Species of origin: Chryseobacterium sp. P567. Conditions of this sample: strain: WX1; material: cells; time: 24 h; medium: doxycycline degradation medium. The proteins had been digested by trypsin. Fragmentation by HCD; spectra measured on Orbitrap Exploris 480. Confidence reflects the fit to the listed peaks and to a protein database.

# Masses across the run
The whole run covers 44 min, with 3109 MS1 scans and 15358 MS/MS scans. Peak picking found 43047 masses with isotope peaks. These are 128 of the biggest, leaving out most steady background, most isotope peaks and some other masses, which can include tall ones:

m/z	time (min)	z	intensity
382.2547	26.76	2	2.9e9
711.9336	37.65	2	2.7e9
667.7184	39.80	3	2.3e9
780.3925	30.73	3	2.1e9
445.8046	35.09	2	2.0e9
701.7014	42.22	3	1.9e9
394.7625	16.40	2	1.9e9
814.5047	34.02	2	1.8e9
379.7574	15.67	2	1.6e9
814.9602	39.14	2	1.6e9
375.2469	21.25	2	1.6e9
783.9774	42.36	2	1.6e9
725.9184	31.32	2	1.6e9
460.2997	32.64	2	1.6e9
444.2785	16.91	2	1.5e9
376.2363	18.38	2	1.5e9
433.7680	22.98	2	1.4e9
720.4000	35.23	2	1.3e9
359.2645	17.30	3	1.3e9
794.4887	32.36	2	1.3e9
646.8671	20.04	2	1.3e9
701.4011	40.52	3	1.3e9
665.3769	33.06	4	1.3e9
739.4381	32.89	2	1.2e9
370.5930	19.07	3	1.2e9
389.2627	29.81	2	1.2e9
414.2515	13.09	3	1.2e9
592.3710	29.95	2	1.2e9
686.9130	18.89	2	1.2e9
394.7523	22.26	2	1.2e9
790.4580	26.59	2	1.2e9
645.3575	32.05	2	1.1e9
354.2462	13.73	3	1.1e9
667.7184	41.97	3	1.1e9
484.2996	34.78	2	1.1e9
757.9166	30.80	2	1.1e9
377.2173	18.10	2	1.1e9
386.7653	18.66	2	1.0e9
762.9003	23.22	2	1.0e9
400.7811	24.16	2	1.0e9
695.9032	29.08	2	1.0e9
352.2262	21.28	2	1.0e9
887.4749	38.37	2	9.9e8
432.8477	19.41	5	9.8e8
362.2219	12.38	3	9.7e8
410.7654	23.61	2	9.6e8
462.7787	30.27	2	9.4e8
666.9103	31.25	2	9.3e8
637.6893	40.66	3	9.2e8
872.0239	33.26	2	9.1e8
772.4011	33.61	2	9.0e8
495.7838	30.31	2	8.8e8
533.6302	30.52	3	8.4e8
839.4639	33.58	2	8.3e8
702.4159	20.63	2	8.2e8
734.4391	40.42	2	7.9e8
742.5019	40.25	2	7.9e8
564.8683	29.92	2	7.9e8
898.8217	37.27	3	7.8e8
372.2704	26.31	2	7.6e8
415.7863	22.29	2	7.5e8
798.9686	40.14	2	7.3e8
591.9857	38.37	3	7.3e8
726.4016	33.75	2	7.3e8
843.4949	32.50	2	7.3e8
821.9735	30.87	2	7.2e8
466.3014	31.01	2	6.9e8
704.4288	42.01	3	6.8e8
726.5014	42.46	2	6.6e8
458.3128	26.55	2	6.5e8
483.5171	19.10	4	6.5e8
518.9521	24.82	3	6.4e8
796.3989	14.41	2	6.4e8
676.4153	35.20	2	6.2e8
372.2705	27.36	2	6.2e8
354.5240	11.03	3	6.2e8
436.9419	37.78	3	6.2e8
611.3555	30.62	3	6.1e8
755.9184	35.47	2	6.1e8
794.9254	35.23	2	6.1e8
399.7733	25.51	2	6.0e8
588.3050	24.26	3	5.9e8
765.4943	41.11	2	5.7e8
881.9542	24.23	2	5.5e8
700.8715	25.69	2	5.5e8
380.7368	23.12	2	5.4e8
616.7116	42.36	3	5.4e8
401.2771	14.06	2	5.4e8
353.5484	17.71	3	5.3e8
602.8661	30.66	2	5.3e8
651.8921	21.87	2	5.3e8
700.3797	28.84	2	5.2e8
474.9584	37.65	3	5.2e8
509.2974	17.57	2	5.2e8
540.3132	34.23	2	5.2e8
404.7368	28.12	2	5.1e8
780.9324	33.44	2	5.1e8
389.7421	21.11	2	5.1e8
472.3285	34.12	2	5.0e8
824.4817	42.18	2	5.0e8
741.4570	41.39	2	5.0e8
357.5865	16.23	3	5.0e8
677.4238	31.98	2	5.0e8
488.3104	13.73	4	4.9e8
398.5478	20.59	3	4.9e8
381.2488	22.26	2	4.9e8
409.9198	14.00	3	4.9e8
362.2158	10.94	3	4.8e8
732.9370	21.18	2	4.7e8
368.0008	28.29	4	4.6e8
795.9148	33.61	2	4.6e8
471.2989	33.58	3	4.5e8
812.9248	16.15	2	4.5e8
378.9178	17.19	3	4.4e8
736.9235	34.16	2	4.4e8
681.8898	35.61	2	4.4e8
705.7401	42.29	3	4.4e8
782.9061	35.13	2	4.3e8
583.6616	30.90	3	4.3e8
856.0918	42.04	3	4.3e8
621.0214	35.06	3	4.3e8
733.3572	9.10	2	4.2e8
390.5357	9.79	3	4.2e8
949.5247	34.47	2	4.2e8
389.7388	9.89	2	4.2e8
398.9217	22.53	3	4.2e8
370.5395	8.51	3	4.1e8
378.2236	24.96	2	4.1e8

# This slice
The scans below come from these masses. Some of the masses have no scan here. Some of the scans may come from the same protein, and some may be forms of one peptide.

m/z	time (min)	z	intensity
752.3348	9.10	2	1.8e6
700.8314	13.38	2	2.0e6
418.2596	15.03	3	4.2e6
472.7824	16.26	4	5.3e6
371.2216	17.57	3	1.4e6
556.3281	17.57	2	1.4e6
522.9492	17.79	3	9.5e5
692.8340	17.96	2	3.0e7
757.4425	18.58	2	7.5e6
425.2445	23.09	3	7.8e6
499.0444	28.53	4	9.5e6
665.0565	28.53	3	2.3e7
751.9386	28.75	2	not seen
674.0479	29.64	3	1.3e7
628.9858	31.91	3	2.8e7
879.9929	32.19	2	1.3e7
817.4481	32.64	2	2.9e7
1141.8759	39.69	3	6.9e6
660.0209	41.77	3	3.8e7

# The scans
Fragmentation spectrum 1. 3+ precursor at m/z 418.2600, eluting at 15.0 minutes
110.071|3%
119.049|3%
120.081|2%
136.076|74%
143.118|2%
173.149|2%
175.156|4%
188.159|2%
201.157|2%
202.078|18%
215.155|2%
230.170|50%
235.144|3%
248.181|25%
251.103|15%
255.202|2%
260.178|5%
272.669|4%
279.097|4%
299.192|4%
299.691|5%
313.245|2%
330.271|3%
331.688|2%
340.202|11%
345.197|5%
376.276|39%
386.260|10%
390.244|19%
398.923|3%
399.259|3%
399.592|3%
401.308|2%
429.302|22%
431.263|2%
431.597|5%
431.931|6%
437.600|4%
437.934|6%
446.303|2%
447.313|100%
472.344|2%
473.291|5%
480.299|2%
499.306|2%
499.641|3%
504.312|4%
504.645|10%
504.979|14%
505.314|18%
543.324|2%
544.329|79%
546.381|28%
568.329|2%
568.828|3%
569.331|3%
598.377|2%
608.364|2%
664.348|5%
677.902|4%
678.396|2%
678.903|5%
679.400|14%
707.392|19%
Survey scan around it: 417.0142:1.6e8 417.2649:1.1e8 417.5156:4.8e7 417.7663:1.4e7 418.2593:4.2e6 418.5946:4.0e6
Peptide: AK[+229.1629]DYVAK[+229.1629], probability 90%
Protein: Tetratricopeptide repeat protein (EU348_01945, A0A411DI06, Chryseobacterium indologenes)
Peak labels: 376.28 [y(1)], 447.31 [y(2)], 546.38 [y(3)], 429.30 [b(2)], 215.16 [b(2)²⁺], 544.33 [b(3)], 272.67 [b(3)²⁺], 707.39 [b(4)], 345.20 [b(4)-H2O²⁺], 401.31 [a(2)], 679.40 [a(4)], 251.10 [int DY-CO], 279.10 [int DY], 473.29 [int K[+229.1629]D], 136.08 [Imm-Y], 230.17 [cleaved tag]

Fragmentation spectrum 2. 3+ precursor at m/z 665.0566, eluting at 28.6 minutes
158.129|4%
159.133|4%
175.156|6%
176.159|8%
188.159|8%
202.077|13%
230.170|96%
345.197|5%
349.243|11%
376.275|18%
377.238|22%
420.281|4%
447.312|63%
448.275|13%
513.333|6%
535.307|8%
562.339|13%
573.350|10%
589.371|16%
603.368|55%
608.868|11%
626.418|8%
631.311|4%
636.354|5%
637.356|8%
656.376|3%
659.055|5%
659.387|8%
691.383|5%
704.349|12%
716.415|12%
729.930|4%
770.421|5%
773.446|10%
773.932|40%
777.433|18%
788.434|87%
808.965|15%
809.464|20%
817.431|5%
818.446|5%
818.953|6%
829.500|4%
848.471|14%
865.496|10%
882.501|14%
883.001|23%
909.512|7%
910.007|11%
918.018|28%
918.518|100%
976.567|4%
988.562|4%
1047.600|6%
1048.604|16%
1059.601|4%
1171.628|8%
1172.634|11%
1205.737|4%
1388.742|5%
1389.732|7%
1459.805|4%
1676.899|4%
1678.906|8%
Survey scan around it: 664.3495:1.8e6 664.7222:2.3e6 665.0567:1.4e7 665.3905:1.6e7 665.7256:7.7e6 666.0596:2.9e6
Peptide: [+229.1629]-FASEIAK[+229.1629]PEDAK[+229.1629], probability 99%
Protein: Glycoside hydrolase family 97 protein (EU348_09380, A0A411DLZ4, Chryseobacterium indologenes)
Peak labels: 376.28 [y(1)], 447.31 [y(2)], 562.34 [y(3)], 691.38 [y(4)], 788.43 [y(5)], 573.35 [y(6)²⁺], 608.87 [y(7)²⁺], 729.93 [y(9)²⁺], 773.45 [y(10)²⁺], 808.97 [y(11)²⁺], 377.24 [b(1)], 448.28 [b(2)], 535.31 [b(3)], 777.43 [b(5)], 848.47 [b(6)], 1205.74 [b(7)], 603.37 [b(7)²⁺], 716.42 [b(9)²⁺], 773.93 [b(10)²⁺], 770.42 [y(5)-H2O], 349.24 [a(1)], 420.28 [a(2)], 659.06 [prec-H2O³⁺], 659.39 [prec-NH3³⁺], 230.17 [cleaved tag], 809.46 [y(11)²⁺+i]

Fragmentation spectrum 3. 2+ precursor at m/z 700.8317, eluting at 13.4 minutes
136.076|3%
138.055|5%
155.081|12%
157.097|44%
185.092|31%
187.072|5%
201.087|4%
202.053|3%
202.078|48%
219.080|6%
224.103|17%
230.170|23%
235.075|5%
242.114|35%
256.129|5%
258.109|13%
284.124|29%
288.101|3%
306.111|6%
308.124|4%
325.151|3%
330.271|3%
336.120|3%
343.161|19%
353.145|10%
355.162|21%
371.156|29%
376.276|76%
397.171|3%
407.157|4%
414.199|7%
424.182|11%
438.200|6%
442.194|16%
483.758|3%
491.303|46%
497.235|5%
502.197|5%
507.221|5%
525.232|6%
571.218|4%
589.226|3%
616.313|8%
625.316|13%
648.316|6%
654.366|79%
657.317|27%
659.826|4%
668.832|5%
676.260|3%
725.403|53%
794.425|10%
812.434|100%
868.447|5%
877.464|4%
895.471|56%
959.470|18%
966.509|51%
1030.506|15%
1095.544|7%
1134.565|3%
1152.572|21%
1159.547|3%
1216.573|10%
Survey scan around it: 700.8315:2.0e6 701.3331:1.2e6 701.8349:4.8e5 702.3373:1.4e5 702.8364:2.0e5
Peptide: SPGEAM[+15.9949]SAYDK[+229.1629], probability 99%
Protein: Tetratricopeptide repeat protein (EU348_01945, A0A411DI06, Chryseobacterium indologenes)
Peak labels: 376.28 [y(1)], 491.30 [y(2)], 654.37 [y(3)], 725.40 [y(4)], 812.43 [y(5)], 959.47 [y(6)], 1030.51 [y(7)], 1159.55 [y(8)], 1216.57 [y(9)], 657.32 [y(10)²⁺], 185.09 [b(2)], 242.11 [b(3)], 371.16 [b(4)], 442.19 [b(5)], 589.23 [b(6)], 676.26 [b(7)], 794.43 [y(5)-H2O], 895.47 [y(6)-CH4SO], 966.51 [y(7)-CH4SO], 1152.57 [y(9)-CH4SO], 625.32 [y(10)-CH4SO²⁺], 648.32 [y(10)-H2O²⁺], 224.10 [b(3)-H2O], 353.15 [b(4)-H2O], 424.18 [b(5)-H2O], 525.23 [b(6)-CH4SO], 571.22 [b(6)-H2O], 157.10 [a(2)], 343.16 [a(4)], 414.20 [a(5)], 668.83 [prec-CH4SO²⁺], 155.08 [int PG], 187.07 [int GE], 201.09 [int EA], 219.08 [int AM[+15.9949]], 235.08 [int M[+15.9949]S], 258.11 [int GEA], 284.12 [int PGE], 288.10 [int AM[+15.9949]S-H2O], 306.11 [int AM[+15.9949]S], 355.16 [int PGEA], 502.20 [int PGEAM[+15.9949]], 136.08 [Imm-Y], 230.17 [cleaved tag]

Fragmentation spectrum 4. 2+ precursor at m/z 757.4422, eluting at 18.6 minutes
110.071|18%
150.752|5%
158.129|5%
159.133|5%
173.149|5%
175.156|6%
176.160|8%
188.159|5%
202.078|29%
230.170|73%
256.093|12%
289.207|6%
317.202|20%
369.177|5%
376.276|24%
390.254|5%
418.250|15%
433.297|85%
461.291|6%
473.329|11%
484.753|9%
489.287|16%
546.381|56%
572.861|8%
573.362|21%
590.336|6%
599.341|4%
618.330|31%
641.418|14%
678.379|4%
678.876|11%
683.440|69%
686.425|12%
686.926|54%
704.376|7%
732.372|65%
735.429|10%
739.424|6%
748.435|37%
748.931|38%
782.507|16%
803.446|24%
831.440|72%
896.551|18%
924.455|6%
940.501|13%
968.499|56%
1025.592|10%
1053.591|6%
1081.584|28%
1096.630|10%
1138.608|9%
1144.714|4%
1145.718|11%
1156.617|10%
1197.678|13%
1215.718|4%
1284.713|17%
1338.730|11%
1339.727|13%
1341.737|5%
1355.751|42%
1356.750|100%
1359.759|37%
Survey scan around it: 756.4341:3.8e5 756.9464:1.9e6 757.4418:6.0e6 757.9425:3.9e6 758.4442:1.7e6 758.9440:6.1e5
Peptide: [+229.1629]-STAENVHLGK[+229.1629], probability 99%
Protein: Glycoside hydrolase family 97 protein (EU348_09380, A0A411DLZ4, Chryseobacterium indologenes)
Peak labels: 376.28 [y(1)], 433.30 [y(2)], 546.38 [y(3)], 683.44 [y(4)], 782.51 [y(5)], 896.55 [y(6)], 1025.59 [y(7)], 1096.63 [y(8)], 1197.68 [y(9)], 599.34 [y(9)²⁺], 317.20 [b(1)], 418.25 [b(2)], 489.29 [b(3)], 618.33 [b(4)], 732.37 [b(5)], 831.44 [b(6)], 968.50 [b(7)], 484.75 [b(7)²⁺], 1081.58 [b(8)], 1138.61 [b(9)], 590.34 [y(9)-H2O²⁺], 289.21 [a(1)], 390.25 [a(2)], 461.29 [a(3)], 704.38 [a(5)], 803.45 [a(6)], 940.50 [a(7)], 1053.59 [a(8)], 748.44 [prec-H2O²⁺], 748.93 [prec-NH3²⁺], 110.07 [Imm-H], 230.17 [cleaved tag]

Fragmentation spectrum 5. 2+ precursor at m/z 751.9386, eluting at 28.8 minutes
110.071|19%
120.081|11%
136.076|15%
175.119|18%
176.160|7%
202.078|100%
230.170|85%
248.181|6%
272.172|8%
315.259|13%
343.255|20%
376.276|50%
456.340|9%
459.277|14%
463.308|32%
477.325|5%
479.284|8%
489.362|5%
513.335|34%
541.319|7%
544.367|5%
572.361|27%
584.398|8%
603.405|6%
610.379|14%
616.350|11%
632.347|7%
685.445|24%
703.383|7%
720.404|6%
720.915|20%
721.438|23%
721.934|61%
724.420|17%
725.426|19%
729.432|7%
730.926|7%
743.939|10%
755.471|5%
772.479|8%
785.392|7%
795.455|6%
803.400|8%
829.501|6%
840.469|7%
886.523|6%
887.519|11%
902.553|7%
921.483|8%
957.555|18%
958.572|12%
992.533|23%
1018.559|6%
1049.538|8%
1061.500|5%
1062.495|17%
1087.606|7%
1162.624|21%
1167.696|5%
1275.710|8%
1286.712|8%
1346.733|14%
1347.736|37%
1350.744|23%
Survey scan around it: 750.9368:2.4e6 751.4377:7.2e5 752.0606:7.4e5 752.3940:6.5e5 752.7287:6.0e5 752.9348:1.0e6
Peptide: unidentified

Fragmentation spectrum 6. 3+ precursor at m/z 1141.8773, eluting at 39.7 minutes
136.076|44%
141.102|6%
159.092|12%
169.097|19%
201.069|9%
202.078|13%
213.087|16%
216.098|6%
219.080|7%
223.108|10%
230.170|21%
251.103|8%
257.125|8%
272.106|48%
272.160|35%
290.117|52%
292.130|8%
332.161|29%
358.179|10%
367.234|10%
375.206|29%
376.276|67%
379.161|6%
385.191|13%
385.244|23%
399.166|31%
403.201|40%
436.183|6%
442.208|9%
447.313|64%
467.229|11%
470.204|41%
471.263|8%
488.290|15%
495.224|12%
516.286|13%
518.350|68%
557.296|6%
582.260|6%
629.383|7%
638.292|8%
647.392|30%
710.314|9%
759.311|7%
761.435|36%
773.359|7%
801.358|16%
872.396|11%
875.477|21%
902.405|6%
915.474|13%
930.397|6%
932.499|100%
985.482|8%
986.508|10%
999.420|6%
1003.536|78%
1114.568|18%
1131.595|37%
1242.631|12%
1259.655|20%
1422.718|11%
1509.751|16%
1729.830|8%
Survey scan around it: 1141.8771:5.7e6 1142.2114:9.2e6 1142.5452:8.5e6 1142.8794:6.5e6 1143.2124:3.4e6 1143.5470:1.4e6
Peptide: MSALLPDWAPAYYSQGYSYQQAGNNEAAK[+229.1629], probability 99%
Protein: Tetratricopeptide repeat protein (EU348_01945, A0A411DI06, Chryseobacterium indologenes)
Peak labels: 376.28 [y(1)], 447.31 [y(2)], 518.35 [y(3)], 647.39 [y(4)], 761.44 [y(5)], 875.48 [y(6)], 932.50 [y(7)], 1003.54 [y(8)], 1131.60 [y(9)], 1259.66 [y(10)], 1422.72 [y(11)], 1509.75 [y(12)], 1729.83 [y(14)], 219.08 [b(2)], 290.12 [b(3)], 403.20 [b(4)], 516.29 [b(5)], 985.48 [b(9)], 629.38 [y(4)-H2O], 915.47 [y(7)-NH3], 986.51 [y(8)-NH3], 1114.57 [y(9)-NH3], 557.30 [y(9)-H2O²⁺], 1242.63 [y(10)-NH3], 201.07 [b(2)-H2O], 272.11 [b(3)-H2O], 385.19 [b(4)-H2O], 375.21 [a(4)], 488.29 [a(5)], 141.10 [int AP-CO], 169.10 [int AP], 213.09 [int PD], 216.10 [int SQ], 223.11 [int YS-CO], 251.10 [int YS], 257.13 [int QQ], 272.16 [int SAL], 292.13 [int YQ], 332.16 [int PAY], 379.16 [int YSQ], 385.24 [int SALL], 399.17 [int PDW], 436.18 [int YSQG], 470.20 [int PDWA], 495.22 [int PAYY], 582.26 [int PAYYS], 638.29 [int PDWAPA], 710.31 [int PAYYSQ], 136.08 [Imm-Y], 159.09 [Imm-W], 230.17 [cleaved tag]

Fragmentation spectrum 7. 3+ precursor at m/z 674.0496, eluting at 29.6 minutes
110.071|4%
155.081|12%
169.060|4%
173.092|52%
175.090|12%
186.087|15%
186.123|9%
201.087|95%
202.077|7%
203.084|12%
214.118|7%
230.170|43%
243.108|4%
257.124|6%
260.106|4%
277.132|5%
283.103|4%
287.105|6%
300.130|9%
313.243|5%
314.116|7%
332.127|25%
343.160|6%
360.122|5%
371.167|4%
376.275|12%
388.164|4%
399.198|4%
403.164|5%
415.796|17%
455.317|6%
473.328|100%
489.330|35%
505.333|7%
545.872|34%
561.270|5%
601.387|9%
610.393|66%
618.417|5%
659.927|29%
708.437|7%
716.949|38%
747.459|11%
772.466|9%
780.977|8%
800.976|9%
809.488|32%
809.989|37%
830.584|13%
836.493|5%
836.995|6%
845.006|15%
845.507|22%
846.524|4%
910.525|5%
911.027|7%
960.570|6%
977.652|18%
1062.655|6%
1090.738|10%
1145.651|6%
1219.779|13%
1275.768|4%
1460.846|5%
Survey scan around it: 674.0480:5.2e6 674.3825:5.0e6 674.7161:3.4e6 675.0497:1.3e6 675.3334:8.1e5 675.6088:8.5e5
Peptide: AEMAGQNVEIFK[+229.1629]PK[+229.1629], probability 99%
Protein: Thymidine kinase (tdk, A0AAD1DW02, Chryseobacterium indologenes)
Peak labels: 376.28 [y(1)], 473.33 [y(2)], 830.58 [y(3)], 415.80 [y(3)²⁺], 977.65 [y(4)], 489.33 [y(4)²⁺], 1090.74 [y(5)], 545.87 [y(5)²⁺], 1219.78 [y(6)], 610.39 [y(6)²⁺], 659.93 [y(7)²⁺], 716.95 [y(8)²⁺], 780.98 [y(9)²⁺], 809.49 [y(10)²⁺], 845.01 [y(11)²⁺], 910.53 [y(12)²⁺], 201.09 [b(2)], 332.13 [b(3)], 403.16 [b(4)], 455.32 [y(2)-H2O], 601.39 [y(6)-H2O²⁺], 708.44 [y(8)-NH3²⁺], 772.47 [y(9)-NH3²⁺], 800.98 [y(10)-NH3²⁺], 836.49 [y(11)-NH3²⁺], 314.12 [b(3)-H2O], 173.09 [a(2)], 175.09 [int MA-CO], 186.09 [int GQ], 186.12 [int NV-CO], 203.08 [int MA], 214.12 [int NV], 243.11 [int QN], 257.12 [int AGQ], 260.11 [int MAG], 300.13 [int GQN], 343.16 [int NVE], 371.17 [int AGQN], 388.16 [int MAGQ], 399.20 [int GQNV], 505.33 [int FK[+229.1629]], 618.42 [int IFK[+229.1629]], 747.46 [int EIFK[+229.1629]], 230.17 [cleaved tag], 809.99 [y(10)²⁺+i], 837.00 [y(11)-NH3²⁺+i], 845.51 [y(11)²⁺+i], 911.03 [y(12)²⁺+i]

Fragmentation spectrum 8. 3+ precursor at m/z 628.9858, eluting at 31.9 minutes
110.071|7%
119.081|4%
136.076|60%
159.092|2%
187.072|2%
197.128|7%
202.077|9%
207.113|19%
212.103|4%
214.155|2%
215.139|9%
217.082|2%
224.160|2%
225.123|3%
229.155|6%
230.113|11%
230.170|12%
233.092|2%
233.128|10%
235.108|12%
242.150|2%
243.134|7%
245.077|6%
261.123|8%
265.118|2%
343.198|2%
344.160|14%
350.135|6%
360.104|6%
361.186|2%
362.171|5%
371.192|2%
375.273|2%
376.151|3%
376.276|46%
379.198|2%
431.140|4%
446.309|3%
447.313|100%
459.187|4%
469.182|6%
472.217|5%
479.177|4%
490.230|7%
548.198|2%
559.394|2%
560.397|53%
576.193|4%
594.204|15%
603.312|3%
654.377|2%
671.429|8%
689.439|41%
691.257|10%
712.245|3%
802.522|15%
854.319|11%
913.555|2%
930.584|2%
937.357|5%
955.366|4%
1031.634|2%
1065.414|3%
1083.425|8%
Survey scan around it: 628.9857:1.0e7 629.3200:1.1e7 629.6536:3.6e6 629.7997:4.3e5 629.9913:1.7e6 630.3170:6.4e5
Peptide: YADEDPYTQLEIAK[+229.1629], probability 99%
Protein: Tetratricopeptide repeat protein (EU348_01945, A0A411DI06, Chryseobacterium indologenes)
Peak labels: 376.28 [y(1)], 447.31 [y(2)], 224.16 [y(2)²⁺], 560.40 [y(3)], 689.44 [y(4)], 802.52 [y(5)], 930.58 [y(6)], 1031.63 [y(7)], 235.11 [b(2)], 350.14 [b(3)], 479.18 [b(4)], 594.20 [b(5)], 691.26 [b(6)], 854.32 [b(7)], 955.37 [b(8)], 1083.43 [b(9)], 671.43 [y(4)-H2O], 913.56 [y(6)-NH3], 576.19 [b(5)-H2O], 937.36 [b(8)-H2O], 1065.41 [b(9)-H2O], 207.11 [a(2)], 187.07 [int AD], 212.10 [int TQ-H2O], 214.16 [int QL-CO], 215.14 [int LE-CO], 217.08 [int DE-CO], 225.12 [int LE-H2O], 230.11 [int TQ], 233.13 [int PY-CO], 242.15 [int QL], 243.13 [int LE], 245.08 [int DE], 261.12 [int PY], 265.12 [int YT], 343.20 [int TQL], 344.16 [int PYT-H2O], 360.10 [int DED], 362.17 [int PYT], 371.19 [int QLE], 376.15 [int DPY], 431.14 [int ADED], 490.23 [int PYTQ], 603.31 [int PYTQL], 136.08 [Imm-Y], 230.17 [cleaved tag]

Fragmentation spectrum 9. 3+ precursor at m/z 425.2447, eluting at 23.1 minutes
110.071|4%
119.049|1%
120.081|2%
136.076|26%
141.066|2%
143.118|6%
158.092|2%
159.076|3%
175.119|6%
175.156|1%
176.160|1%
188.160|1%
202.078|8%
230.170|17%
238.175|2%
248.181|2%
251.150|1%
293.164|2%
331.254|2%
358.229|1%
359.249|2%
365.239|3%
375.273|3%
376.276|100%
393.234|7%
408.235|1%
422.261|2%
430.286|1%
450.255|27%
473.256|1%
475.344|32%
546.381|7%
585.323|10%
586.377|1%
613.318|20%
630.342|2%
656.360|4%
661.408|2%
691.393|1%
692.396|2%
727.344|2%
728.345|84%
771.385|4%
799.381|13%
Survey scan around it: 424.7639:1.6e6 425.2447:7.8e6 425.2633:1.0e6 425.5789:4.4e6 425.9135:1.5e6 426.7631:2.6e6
Peptide: [+229.1629]-YGYDAVK[+229.1629], probability 98%
Protein: Glycoside hydrolase family 97 protein (EU348_09380, A0A411DLZ4, Chryseobacterium indologenes)
Peak labels: 376.28 [y(1)], 475.34 [y(2)], 238.18 [y(2)²⁺], 546.38 [y(3)], 661.41 [y(4)], 393.23 [b(1)], 450.26 [b(2)], 613.32 [b(3)], 728.35 [b(4)], 799.38 [b(5)], 359.25 [y(1)-NH3], 365.24 [a(1)], 422.26 [a(2)], 585.32 [a(3)], 771.39 [a(5)], 136.08 [Imm-Y], 230.17 [cleaved tag]

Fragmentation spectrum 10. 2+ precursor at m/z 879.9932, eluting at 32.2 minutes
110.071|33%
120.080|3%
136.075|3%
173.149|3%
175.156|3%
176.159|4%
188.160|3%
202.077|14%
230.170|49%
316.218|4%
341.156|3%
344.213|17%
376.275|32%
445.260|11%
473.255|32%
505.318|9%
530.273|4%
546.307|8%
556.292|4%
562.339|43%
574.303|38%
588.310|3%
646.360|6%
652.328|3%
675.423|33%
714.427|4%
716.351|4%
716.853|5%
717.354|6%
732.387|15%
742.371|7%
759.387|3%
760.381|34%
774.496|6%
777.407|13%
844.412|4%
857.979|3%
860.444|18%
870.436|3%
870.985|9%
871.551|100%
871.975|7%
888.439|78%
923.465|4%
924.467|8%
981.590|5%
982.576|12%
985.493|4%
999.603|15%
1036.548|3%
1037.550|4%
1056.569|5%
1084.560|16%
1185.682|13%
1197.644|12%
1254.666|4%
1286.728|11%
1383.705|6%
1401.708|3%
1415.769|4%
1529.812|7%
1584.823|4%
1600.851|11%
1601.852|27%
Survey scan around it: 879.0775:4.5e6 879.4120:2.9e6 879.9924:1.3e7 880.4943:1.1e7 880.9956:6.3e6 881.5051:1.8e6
Peptide: [+229.1629]-NETWQPVLGEK[+229.1629], probability 99%
Protein: Glycoside hydrolase family 97 protein (EU348_09380, A0A411DLZ4, Chryseobacterium indologenes)
Peak labels: 376.28 [y(1)], 505.32 [y(2)], 562.34 [y(3)], 675.42 [y(4)], 774.50 [y(5)], 871.55 [y(6)], 999.60 [y(7)], 1185.68 [y(8)], 1286.73 [y(9)], 1415.77 [y(10)], 344.21 [b(1)], 473.26 [b(2)], 574.30 [b(3)], 760.38 [b(4)], 888.44 [b(5)], 985.49 [b(6)], 1084.56 [b(7)], 1197.64 [b(8)], 1254.67 [b(9)], 1383.71 [b(10)], 981.59 [y(7)-H2O], 982.58 [y(7)-NH3], 556.29 [b(3)-H2O], 742.37 [b(4)-H2O], 870.44 [b(5)-H2O], 316.22 [a(1)], 445.26 [a(2)], 546.31 [a(3)], 732.39 [a(4)], 860.44 [a(5)], 1056.57 [a(7)], 870.99 [prec-H2O²⁺], 230.17 [cleaved tag]

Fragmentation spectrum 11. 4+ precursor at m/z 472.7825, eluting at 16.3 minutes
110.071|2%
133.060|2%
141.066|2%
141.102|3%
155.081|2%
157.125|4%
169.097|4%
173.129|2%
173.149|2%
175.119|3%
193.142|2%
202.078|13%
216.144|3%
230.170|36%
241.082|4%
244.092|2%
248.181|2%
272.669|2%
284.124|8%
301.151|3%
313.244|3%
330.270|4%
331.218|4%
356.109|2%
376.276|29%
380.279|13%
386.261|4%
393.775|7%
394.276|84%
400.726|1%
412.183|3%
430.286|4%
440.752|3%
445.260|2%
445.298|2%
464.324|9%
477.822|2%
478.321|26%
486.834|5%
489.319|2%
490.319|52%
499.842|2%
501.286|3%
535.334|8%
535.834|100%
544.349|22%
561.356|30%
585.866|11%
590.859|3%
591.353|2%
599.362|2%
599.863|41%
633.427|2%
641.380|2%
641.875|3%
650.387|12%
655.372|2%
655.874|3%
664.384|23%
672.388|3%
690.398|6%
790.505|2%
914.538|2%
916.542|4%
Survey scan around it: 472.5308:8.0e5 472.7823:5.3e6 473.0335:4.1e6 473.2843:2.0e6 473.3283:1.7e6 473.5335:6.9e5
Peptide: [+229.1629]-TVK[+229.1629]PADQEANK[+229.1629], probability 99%
Protein: Tetratricopeptide repeat protein (EU348_01945, A0A411DI06, Chryseobacterium indologenes)
Peak labels: 376.28 [y(1)], 490.32 [y(2)], 561.36 [y(3)], 690.40 [y(4)], 331.22 [b(1)], 430.29 [b(2)], 394.28 [b(3)²⁺], 478.32 [b(5)²⁺], 535.83 [b(6)²⁺], 599.86 [b(7)²⁺], 664.38 [b(8)²⁺], 272.67 [y(3)-NH3²⁺], 672.39 [y(4)-H2O], 400.73 [y(5)-H2O²⁺], 590.86 [b(7)-H2O²⁺], 591.35 [b(7)-NH3²⁺], 655.87 [b(8)-NH3²⁺], 141.10 [int PA-CO], 169.10 [int PA], 244.09 [int DQ], 284.12 [int PAD], 412.18 [int PADQ], 641.38 [int K[+229.1629]PAD], 230.17 [cleaved tag]

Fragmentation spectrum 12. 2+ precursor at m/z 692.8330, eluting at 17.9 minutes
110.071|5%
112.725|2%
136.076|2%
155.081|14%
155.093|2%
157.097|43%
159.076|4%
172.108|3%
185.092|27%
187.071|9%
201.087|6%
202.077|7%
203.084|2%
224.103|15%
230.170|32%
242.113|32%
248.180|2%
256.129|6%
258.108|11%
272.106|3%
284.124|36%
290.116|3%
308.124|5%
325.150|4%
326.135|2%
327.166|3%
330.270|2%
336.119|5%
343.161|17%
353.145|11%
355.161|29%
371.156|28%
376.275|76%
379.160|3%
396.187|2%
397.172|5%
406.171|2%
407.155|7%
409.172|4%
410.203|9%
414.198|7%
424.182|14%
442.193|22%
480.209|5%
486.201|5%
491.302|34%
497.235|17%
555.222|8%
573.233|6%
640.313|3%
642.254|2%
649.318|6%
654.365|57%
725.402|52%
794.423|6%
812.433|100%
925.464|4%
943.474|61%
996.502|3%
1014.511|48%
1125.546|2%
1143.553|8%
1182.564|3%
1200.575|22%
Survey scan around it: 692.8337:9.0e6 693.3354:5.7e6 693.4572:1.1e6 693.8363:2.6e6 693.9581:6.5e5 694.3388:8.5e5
Compared with scan 3, the neutral mass is about 16.00 Da lighter. Recurring here: scan 3's b(3), b(4), b(5), y(1), y(2), y(3), y(4) and y(5). Shifted by that mass: scan 3's b(6) to 573.23, y(6) to 943.47, y(7) to 1014.51, y(8) to 1143.55, y(9) to 1200.58.
Peptide: SPGEAMSAYDK[+229.1629], probability 99%
Protein: Tetratricopeptide repeat protein (EU348_01945, A0A411DI06, Chryseobacterium indologenes)
Peak labels: 376.28 [y(1)], 491.30 [y(2)], 654.37 [y(3)], 725.40 [y(4)], 812.43 [y(5)], 943.47 [y(6)], 1014.51 [y(7)], 1143.55 [y(8)], 1200.58 [y(9)], 649.32 [y(10)²⁺], 185.09 [b(2)], 242.11 [b(3)], 371.16 [b(4)], 442.19 [b(5)], 573.23 [b(6)], 794.42 [y(5)-H2O], 925.46 [y(6)-H2O], 996.50 [y(7)-H2O], 1125.55 [y(8)-H2O], 1182.56 [y(9)-H2O], 640.31 [y(10)-H2O²⁺], 224.10 [b(3)-H2O], 353.15 [b(4)-H2O], 424.18 [b(5)-H2O], 555.22 [b(6)-H2O], 642.25 [b(7)-H2O], 157.10 [a(2)], 343.16 [a(4)], 414.20 [a(5)], 155.08 [int PG], 159.08 [int SA], 187.07 [int GE], 201.09 [int EA], 203.08 [int AM], 258.11 [int GEA], 272.11 [int AMS-H2O], 284.12 [int PGE], 290.12 [int AMS], 355.16 [int PGEA], 486.20 [int PGEAM], 136.08 [Imm-Y], 230.17 [cleaved tag]

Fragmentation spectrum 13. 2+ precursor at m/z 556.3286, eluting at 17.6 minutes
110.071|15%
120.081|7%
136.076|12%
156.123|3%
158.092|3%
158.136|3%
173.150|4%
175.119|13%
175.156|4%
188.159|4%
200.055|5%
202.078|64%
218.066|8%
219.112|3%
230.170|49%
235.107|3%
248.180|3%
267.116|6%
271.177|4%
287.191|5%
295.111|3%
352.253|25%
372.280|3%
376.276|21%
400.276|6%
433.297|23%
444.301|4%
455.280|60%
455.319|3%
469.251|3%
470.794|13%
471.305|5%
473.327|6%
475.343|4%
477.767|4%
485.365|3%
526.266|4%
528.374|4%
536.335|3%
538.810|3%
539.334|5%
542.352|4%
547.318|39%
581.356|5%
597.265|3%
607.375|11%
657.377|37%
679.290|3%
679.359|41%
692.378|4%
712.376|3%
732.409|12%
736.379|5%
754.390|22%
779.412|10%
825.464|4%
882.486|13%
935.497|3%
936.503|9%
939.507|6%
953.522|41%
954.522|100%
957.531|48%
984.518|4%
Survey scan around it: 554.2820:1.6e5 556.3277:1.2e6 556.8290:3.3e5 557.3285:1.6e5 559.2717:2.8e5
Peptide: [+229.1629]-GLAADGK[+229.1629] and a sodium ion in place of a proton (+21.982 Da), position not fixed by the fragments, probability 90%
Protein: Tetratricopeptide repeat protein (EU348_01945, A0A411DI06, Chryseobacterium indologenes)
Peak labels: 376.28 [y(1)], 433.30 [y(2)], 712.38 [y(5)], 825.46 [y(6)], 287.19 [b(1)], 400.28 [b(2)], 542.35 [b(4)], 679.36 [b(5)], 736.38 [b(6)], 372.28 [a(2)], 547.32 [prec-H2O²⁺], 230.17 [cleaved tag]

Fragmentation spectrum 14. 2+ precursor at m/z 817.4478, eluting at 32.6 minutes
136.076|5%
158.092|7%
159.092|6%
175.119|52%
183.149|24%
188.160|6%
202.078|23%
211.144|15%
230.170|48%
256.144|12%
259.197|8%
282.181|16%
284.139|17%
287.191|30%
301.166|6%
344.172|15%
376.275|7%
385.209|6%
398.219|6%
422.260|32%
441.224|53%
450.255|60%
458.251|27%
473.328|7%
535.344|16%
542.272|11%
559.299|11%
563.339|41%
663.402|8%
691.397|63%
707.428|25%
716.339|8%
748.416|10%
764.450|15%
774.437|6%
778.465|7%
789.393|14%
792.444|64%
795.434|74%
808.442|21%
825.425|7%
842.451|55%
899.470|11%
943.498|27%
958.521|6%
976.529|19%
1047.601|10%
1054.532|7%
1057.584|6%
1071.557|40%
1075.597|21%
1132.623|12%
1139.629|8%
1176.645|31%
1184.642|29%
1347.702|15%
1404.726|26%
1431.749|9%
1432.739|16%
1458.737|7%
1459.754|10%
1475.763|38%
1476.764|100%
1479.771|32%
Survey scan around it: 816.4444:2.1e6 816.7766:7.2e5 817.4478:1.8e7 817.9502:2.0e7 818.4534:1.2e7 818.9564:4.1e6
Peptide: [+229.1629]-GYIQTPSVTPWR, probability 99%
Protein: Glycoside hydrolase family 97 protein (EU348_09380, A0A411DLZ4, Chryseobacterium indologenes)
Peak labels: 175.12 [y(1)], 458.25 [y(3)], 559.30 [y(4)], 842.45 [y(7)], 943.50 [y(8)], 1071.56 [y(9)], 1184.64 [y(10)], 1347.70 [y(11)], 287.19 [b(1)], 450.26 [b(2)], 563.34 [b(3)], 691.40 [b(4)], 792.44 [b(5)], 976.53 [b(7)], 1075.60 [b(8)], 1176.65 [b(9)], 158.09 [y(1)-NH3], 344.17 [y(2)-NH3], 441.22 [y(3)-NH3], 542.27 [y(4)-NH3], 825.43 [y(7)-NH3], 1054.53 [y(9)-NH3], 774.44 [b(5)-H2O], 958.52 [b(7)-H2O], 1057.58 [b(8)-H2O], 259.20 [a(1)], 422.26 [a(2)], 535.34 [a(3)], 663.40 [a(4)], 764.45 [a(5)], 1047.60 [a(8)], 808.44 [prec-H2O²⁺], 256.14 [int PW-CO], 284.14 [int PW], 385.21 [int TPSV], 136.08 [Imm-Y], 159.09 [Imm-W], 230.17 [cleaved tag]

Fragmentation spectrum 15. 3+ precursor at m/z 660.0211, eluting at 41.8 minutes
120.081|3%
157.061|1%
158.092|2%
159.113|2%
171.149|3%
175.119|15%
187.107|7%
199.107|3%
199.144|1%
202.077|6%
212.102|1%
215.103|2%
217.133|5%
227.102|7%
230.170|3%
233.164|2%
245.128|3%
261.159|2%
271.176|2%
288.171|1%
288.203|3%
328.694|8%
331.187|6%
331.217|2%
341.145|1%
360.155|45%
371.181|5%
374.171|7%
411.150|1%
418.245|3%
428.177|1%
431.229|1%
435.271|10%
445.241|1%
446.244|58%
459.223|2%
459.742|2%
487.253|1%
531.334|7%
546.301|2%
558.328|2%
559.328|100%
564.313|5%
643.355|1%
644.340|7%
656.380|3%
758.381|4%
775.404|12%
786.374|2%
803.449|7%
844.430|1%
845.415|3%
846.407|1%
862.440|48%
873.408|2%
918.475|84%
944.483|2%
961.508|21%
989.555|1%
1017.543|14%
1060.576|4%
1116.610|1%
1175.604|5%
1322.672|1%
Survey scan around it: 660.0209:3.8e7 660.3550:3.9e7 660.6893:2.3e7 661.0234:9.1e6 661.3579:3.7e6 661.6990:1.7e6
Peptide: [+229.1629]-TN[+0.9840]IPFDVVSNPEFLR, probability 99%
Protein: UDP-glucose 6-dehydrogenase (EU348_17260, A0A411DR17, Chryseobacterium indologenes)
Peak labels: 175.12 [y(1)], 288.20 [y(2)], 435.27 [y(3)], 564.31 [y(4)], 331.19 [y(5)²⁺], 775.40 [y(6)], 862.44 [y(7)], 961.51 [y(8)], 1060.58 [y(9)], 1175.60 [y(10)], 1322.67 [y(11)], 331.22 [b(1)], 446.24 [b(2)], 559.33 [b(3)], 656.38 [b(4)], 803.45 [b(5)], 918.48 [b(6)], 1017.54 [b(7)], 1116.61 [b(8)], 158.09 [y(1)-NH3], 271.18 [y(2)-NH3], 546.30 [y(4)-H2O], 643.36 [y(5)-H2O], 644.34 [y(5)-NH3], 758.38 [y(6)-NH3], 844.43 [y(7)-H2O], 845.42 [y(7)-NH3], 944.48 [y(8)-NH3], 418.25 [a(2)], 531.33 [a(3)], 989.56 [a(7)], 159.11 [int VS-CO], 171.15 [int VV-CO], 187.11 [int VS], 199.11 [int PE-CO], 199.14 [int VV], 212.10 [int NP], 215.10 [int DV], 217.13 [int PF-CO], 227.10 [int PE], 233.16 [int FL-CO], 245.13 [int PF], 261.16 [int FL], 341.15 [int NPE], 360.16 [int PFD], 374.17 [int PEF], 428.18 [int SNPE], 459.22 [int PFDV], 487.25 [int PEFL], 120.08 [Imm-F], 230.17 [cleaved tag]

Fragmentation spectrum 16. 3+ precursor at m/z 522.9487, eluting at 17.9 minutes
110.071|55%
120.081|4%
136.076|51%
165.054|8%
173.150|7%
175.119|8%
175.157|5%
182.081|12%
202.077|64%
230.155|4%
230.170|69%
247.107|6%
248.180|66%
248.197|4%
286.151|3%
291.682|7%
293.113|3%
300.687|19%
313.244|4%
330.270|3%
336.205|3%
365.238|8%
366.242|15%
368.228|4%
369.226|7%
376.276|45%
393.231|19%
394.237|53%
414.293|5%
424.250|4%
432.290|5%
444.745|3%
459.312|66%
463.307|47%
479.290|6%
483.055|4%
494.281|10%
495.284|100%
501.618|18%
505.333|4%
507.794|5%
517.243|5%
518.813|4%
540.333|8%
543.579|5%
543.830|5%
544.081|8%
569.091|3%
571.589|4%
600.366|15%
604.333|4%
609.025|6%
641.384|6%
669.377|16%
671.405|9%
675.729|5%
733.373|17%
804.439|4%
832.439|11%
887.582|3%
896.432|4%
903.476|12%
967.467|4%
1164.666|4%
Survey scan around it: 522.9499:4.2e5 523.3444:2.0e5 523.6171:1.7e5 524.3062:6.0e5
Peptide: [+229.1629]-M[+15.9949]LNEYAHSK[+229.1629], probability 98%
Protein: Glycoside hydrolase family 97 protein (EU348_09380, A0A411DLZ4, Chryseobacterium indologenes)
Peak labels: 376.28 [y(1)], 463.31 [y(2)], 600.37 [y(3)], 300.69 [y(3)²⁺], 671.41 [y(4)], 336.21 [y(4)²⁺], 604.33 [b(3)], 733.37 [b(4)], 896.43 [b(5)], 967.47 [b(6)], 291.68 [y(3)-H2O²⁺], 540.33 [b(3)-CH4SO], 669.38 [b(4)-CH4SO], 832.44 [b(5)-CH4SO], 903.48 [b(6)-CH4SO], 501.62 [prec-CH4SO³⁺], 110.07 [Imm-H], 136.08 [Imm-Y], 230.17 [cleaved tag]

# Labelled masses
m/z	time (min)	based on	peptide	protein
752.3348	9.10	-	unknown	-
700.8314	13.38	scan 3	SPGEAM[+15.9949]SAYDK[+229.1629]	Tetratricopeptide repeat protein (A0A411DI06)
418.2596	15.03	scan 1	AK[+229.1629]DYVAK[+229.1629]	Tetratricopeptide repeat protein (A0A411DI06)
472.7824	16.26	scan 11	[+229.1629]-TVK[+229.1629]PADQEANK[+229.1629]	Tetratricopeptide repeat protein (A0A411DI06)
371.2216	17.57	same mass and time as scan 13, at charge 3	[+229.1629]-GLAADGK[+229.1629] with a sodium ion in place of a proton (+21.982 Da); the site is not settled	Tetratricopeptide repeat protein (A0A411DI06)
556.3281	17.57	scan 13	[+229.1629]-GLAADGK[+229.1629] with a sodium ion in place of a proton (+21.982 Da); the site is not settled	Tetratricopeptide repeat protein (A0A411DI06)
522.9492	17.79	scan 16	[+229.1629]-M[+15.9949]LNEYAHSK[+229.1629]	Glycoside hydrolase family 97 protein (A0A411DLZ4)
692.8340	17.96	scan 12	SPGEAMSAYDK[+229.1629]	Tetratricopeptide repeat protein (A0A411DI06)
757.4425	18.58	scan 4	[+229.1629]-STAENVHLGK[+229.1629]	Glycoside hydrolase family 97 protein (A0A411DLZ4)
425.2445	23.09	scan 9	[+229.1629]-YGYDAVK[+229.1629]	Glycoside hydrolase family 97 protein (A0A411DLZ4)
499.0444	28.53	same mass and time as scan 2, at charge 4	[+229.1629]-FASEIAK[+229.1629]PEDAK[+229.1629]	Glycoside hydrolase family 97 protein (A0A411DLZ4)
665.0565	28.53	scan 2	[+229.1629]-FASEIAK[+229.1629]PEDAK[+229.1629]	Glycoside hydrolase family 97 protein (A0A411DLZ4)
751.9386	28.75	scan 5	unknown	-
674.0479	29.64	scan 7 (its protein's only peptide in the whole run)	AEMAGQNVEIFK[+229.1629]PK[+229.1629]	tdk (rests on one peptide)
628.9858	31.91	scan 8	YADEDPYTQLEIAK[+229.1629]	Tetratricopeptide repeat protein (A0A411DI06)
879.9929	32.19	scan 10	[+229.1629]-NETWQPVLGEK[+229.1629]	Glycoside hydrolase family 97 protein (A0A411DLZ4)
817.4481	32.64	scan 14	[+229.1629]-GYIQTPSVTPWR	Glycoside hydrolase family 97 protein (A0A411DLZ4)
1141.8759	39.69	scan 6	MSALLPDWAPAYYSQGYSYQQAGNNEAAK[+229.1629]	Tetratricopeptide repeat protein (A0A411DI06)
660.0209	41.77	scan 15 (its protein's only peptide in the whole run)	[+229.1629]-TN[+0.9840]IPFDVVSNPEFLR	UDP-glucose 6-dehydrogenase (A0A411DR17) (rests on one peptide)

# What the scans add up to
- Scans 1, 3, 6, 8, 11, 12 and 13: 6 peptides of Tetratricopeptide repeat protein (EU348_01945, A0A411DI06, Chryseobacterium indologenes). These scans cover residues 87-93, 184-194, 266-279, 455-483, 492-502 and 524-530 of its 550 residues.
- Scans 2, 4, 9, 10, 14 and 16: 6 peptides of Glycoside hydrolase family 97 protein (EU348_09380, A0A411DLZ4, Chryseobacterium indologenes). These scans cover residues 70-81, 99-109, 271-282, 336-345, 413-421 and 452-458 of its 718 residues.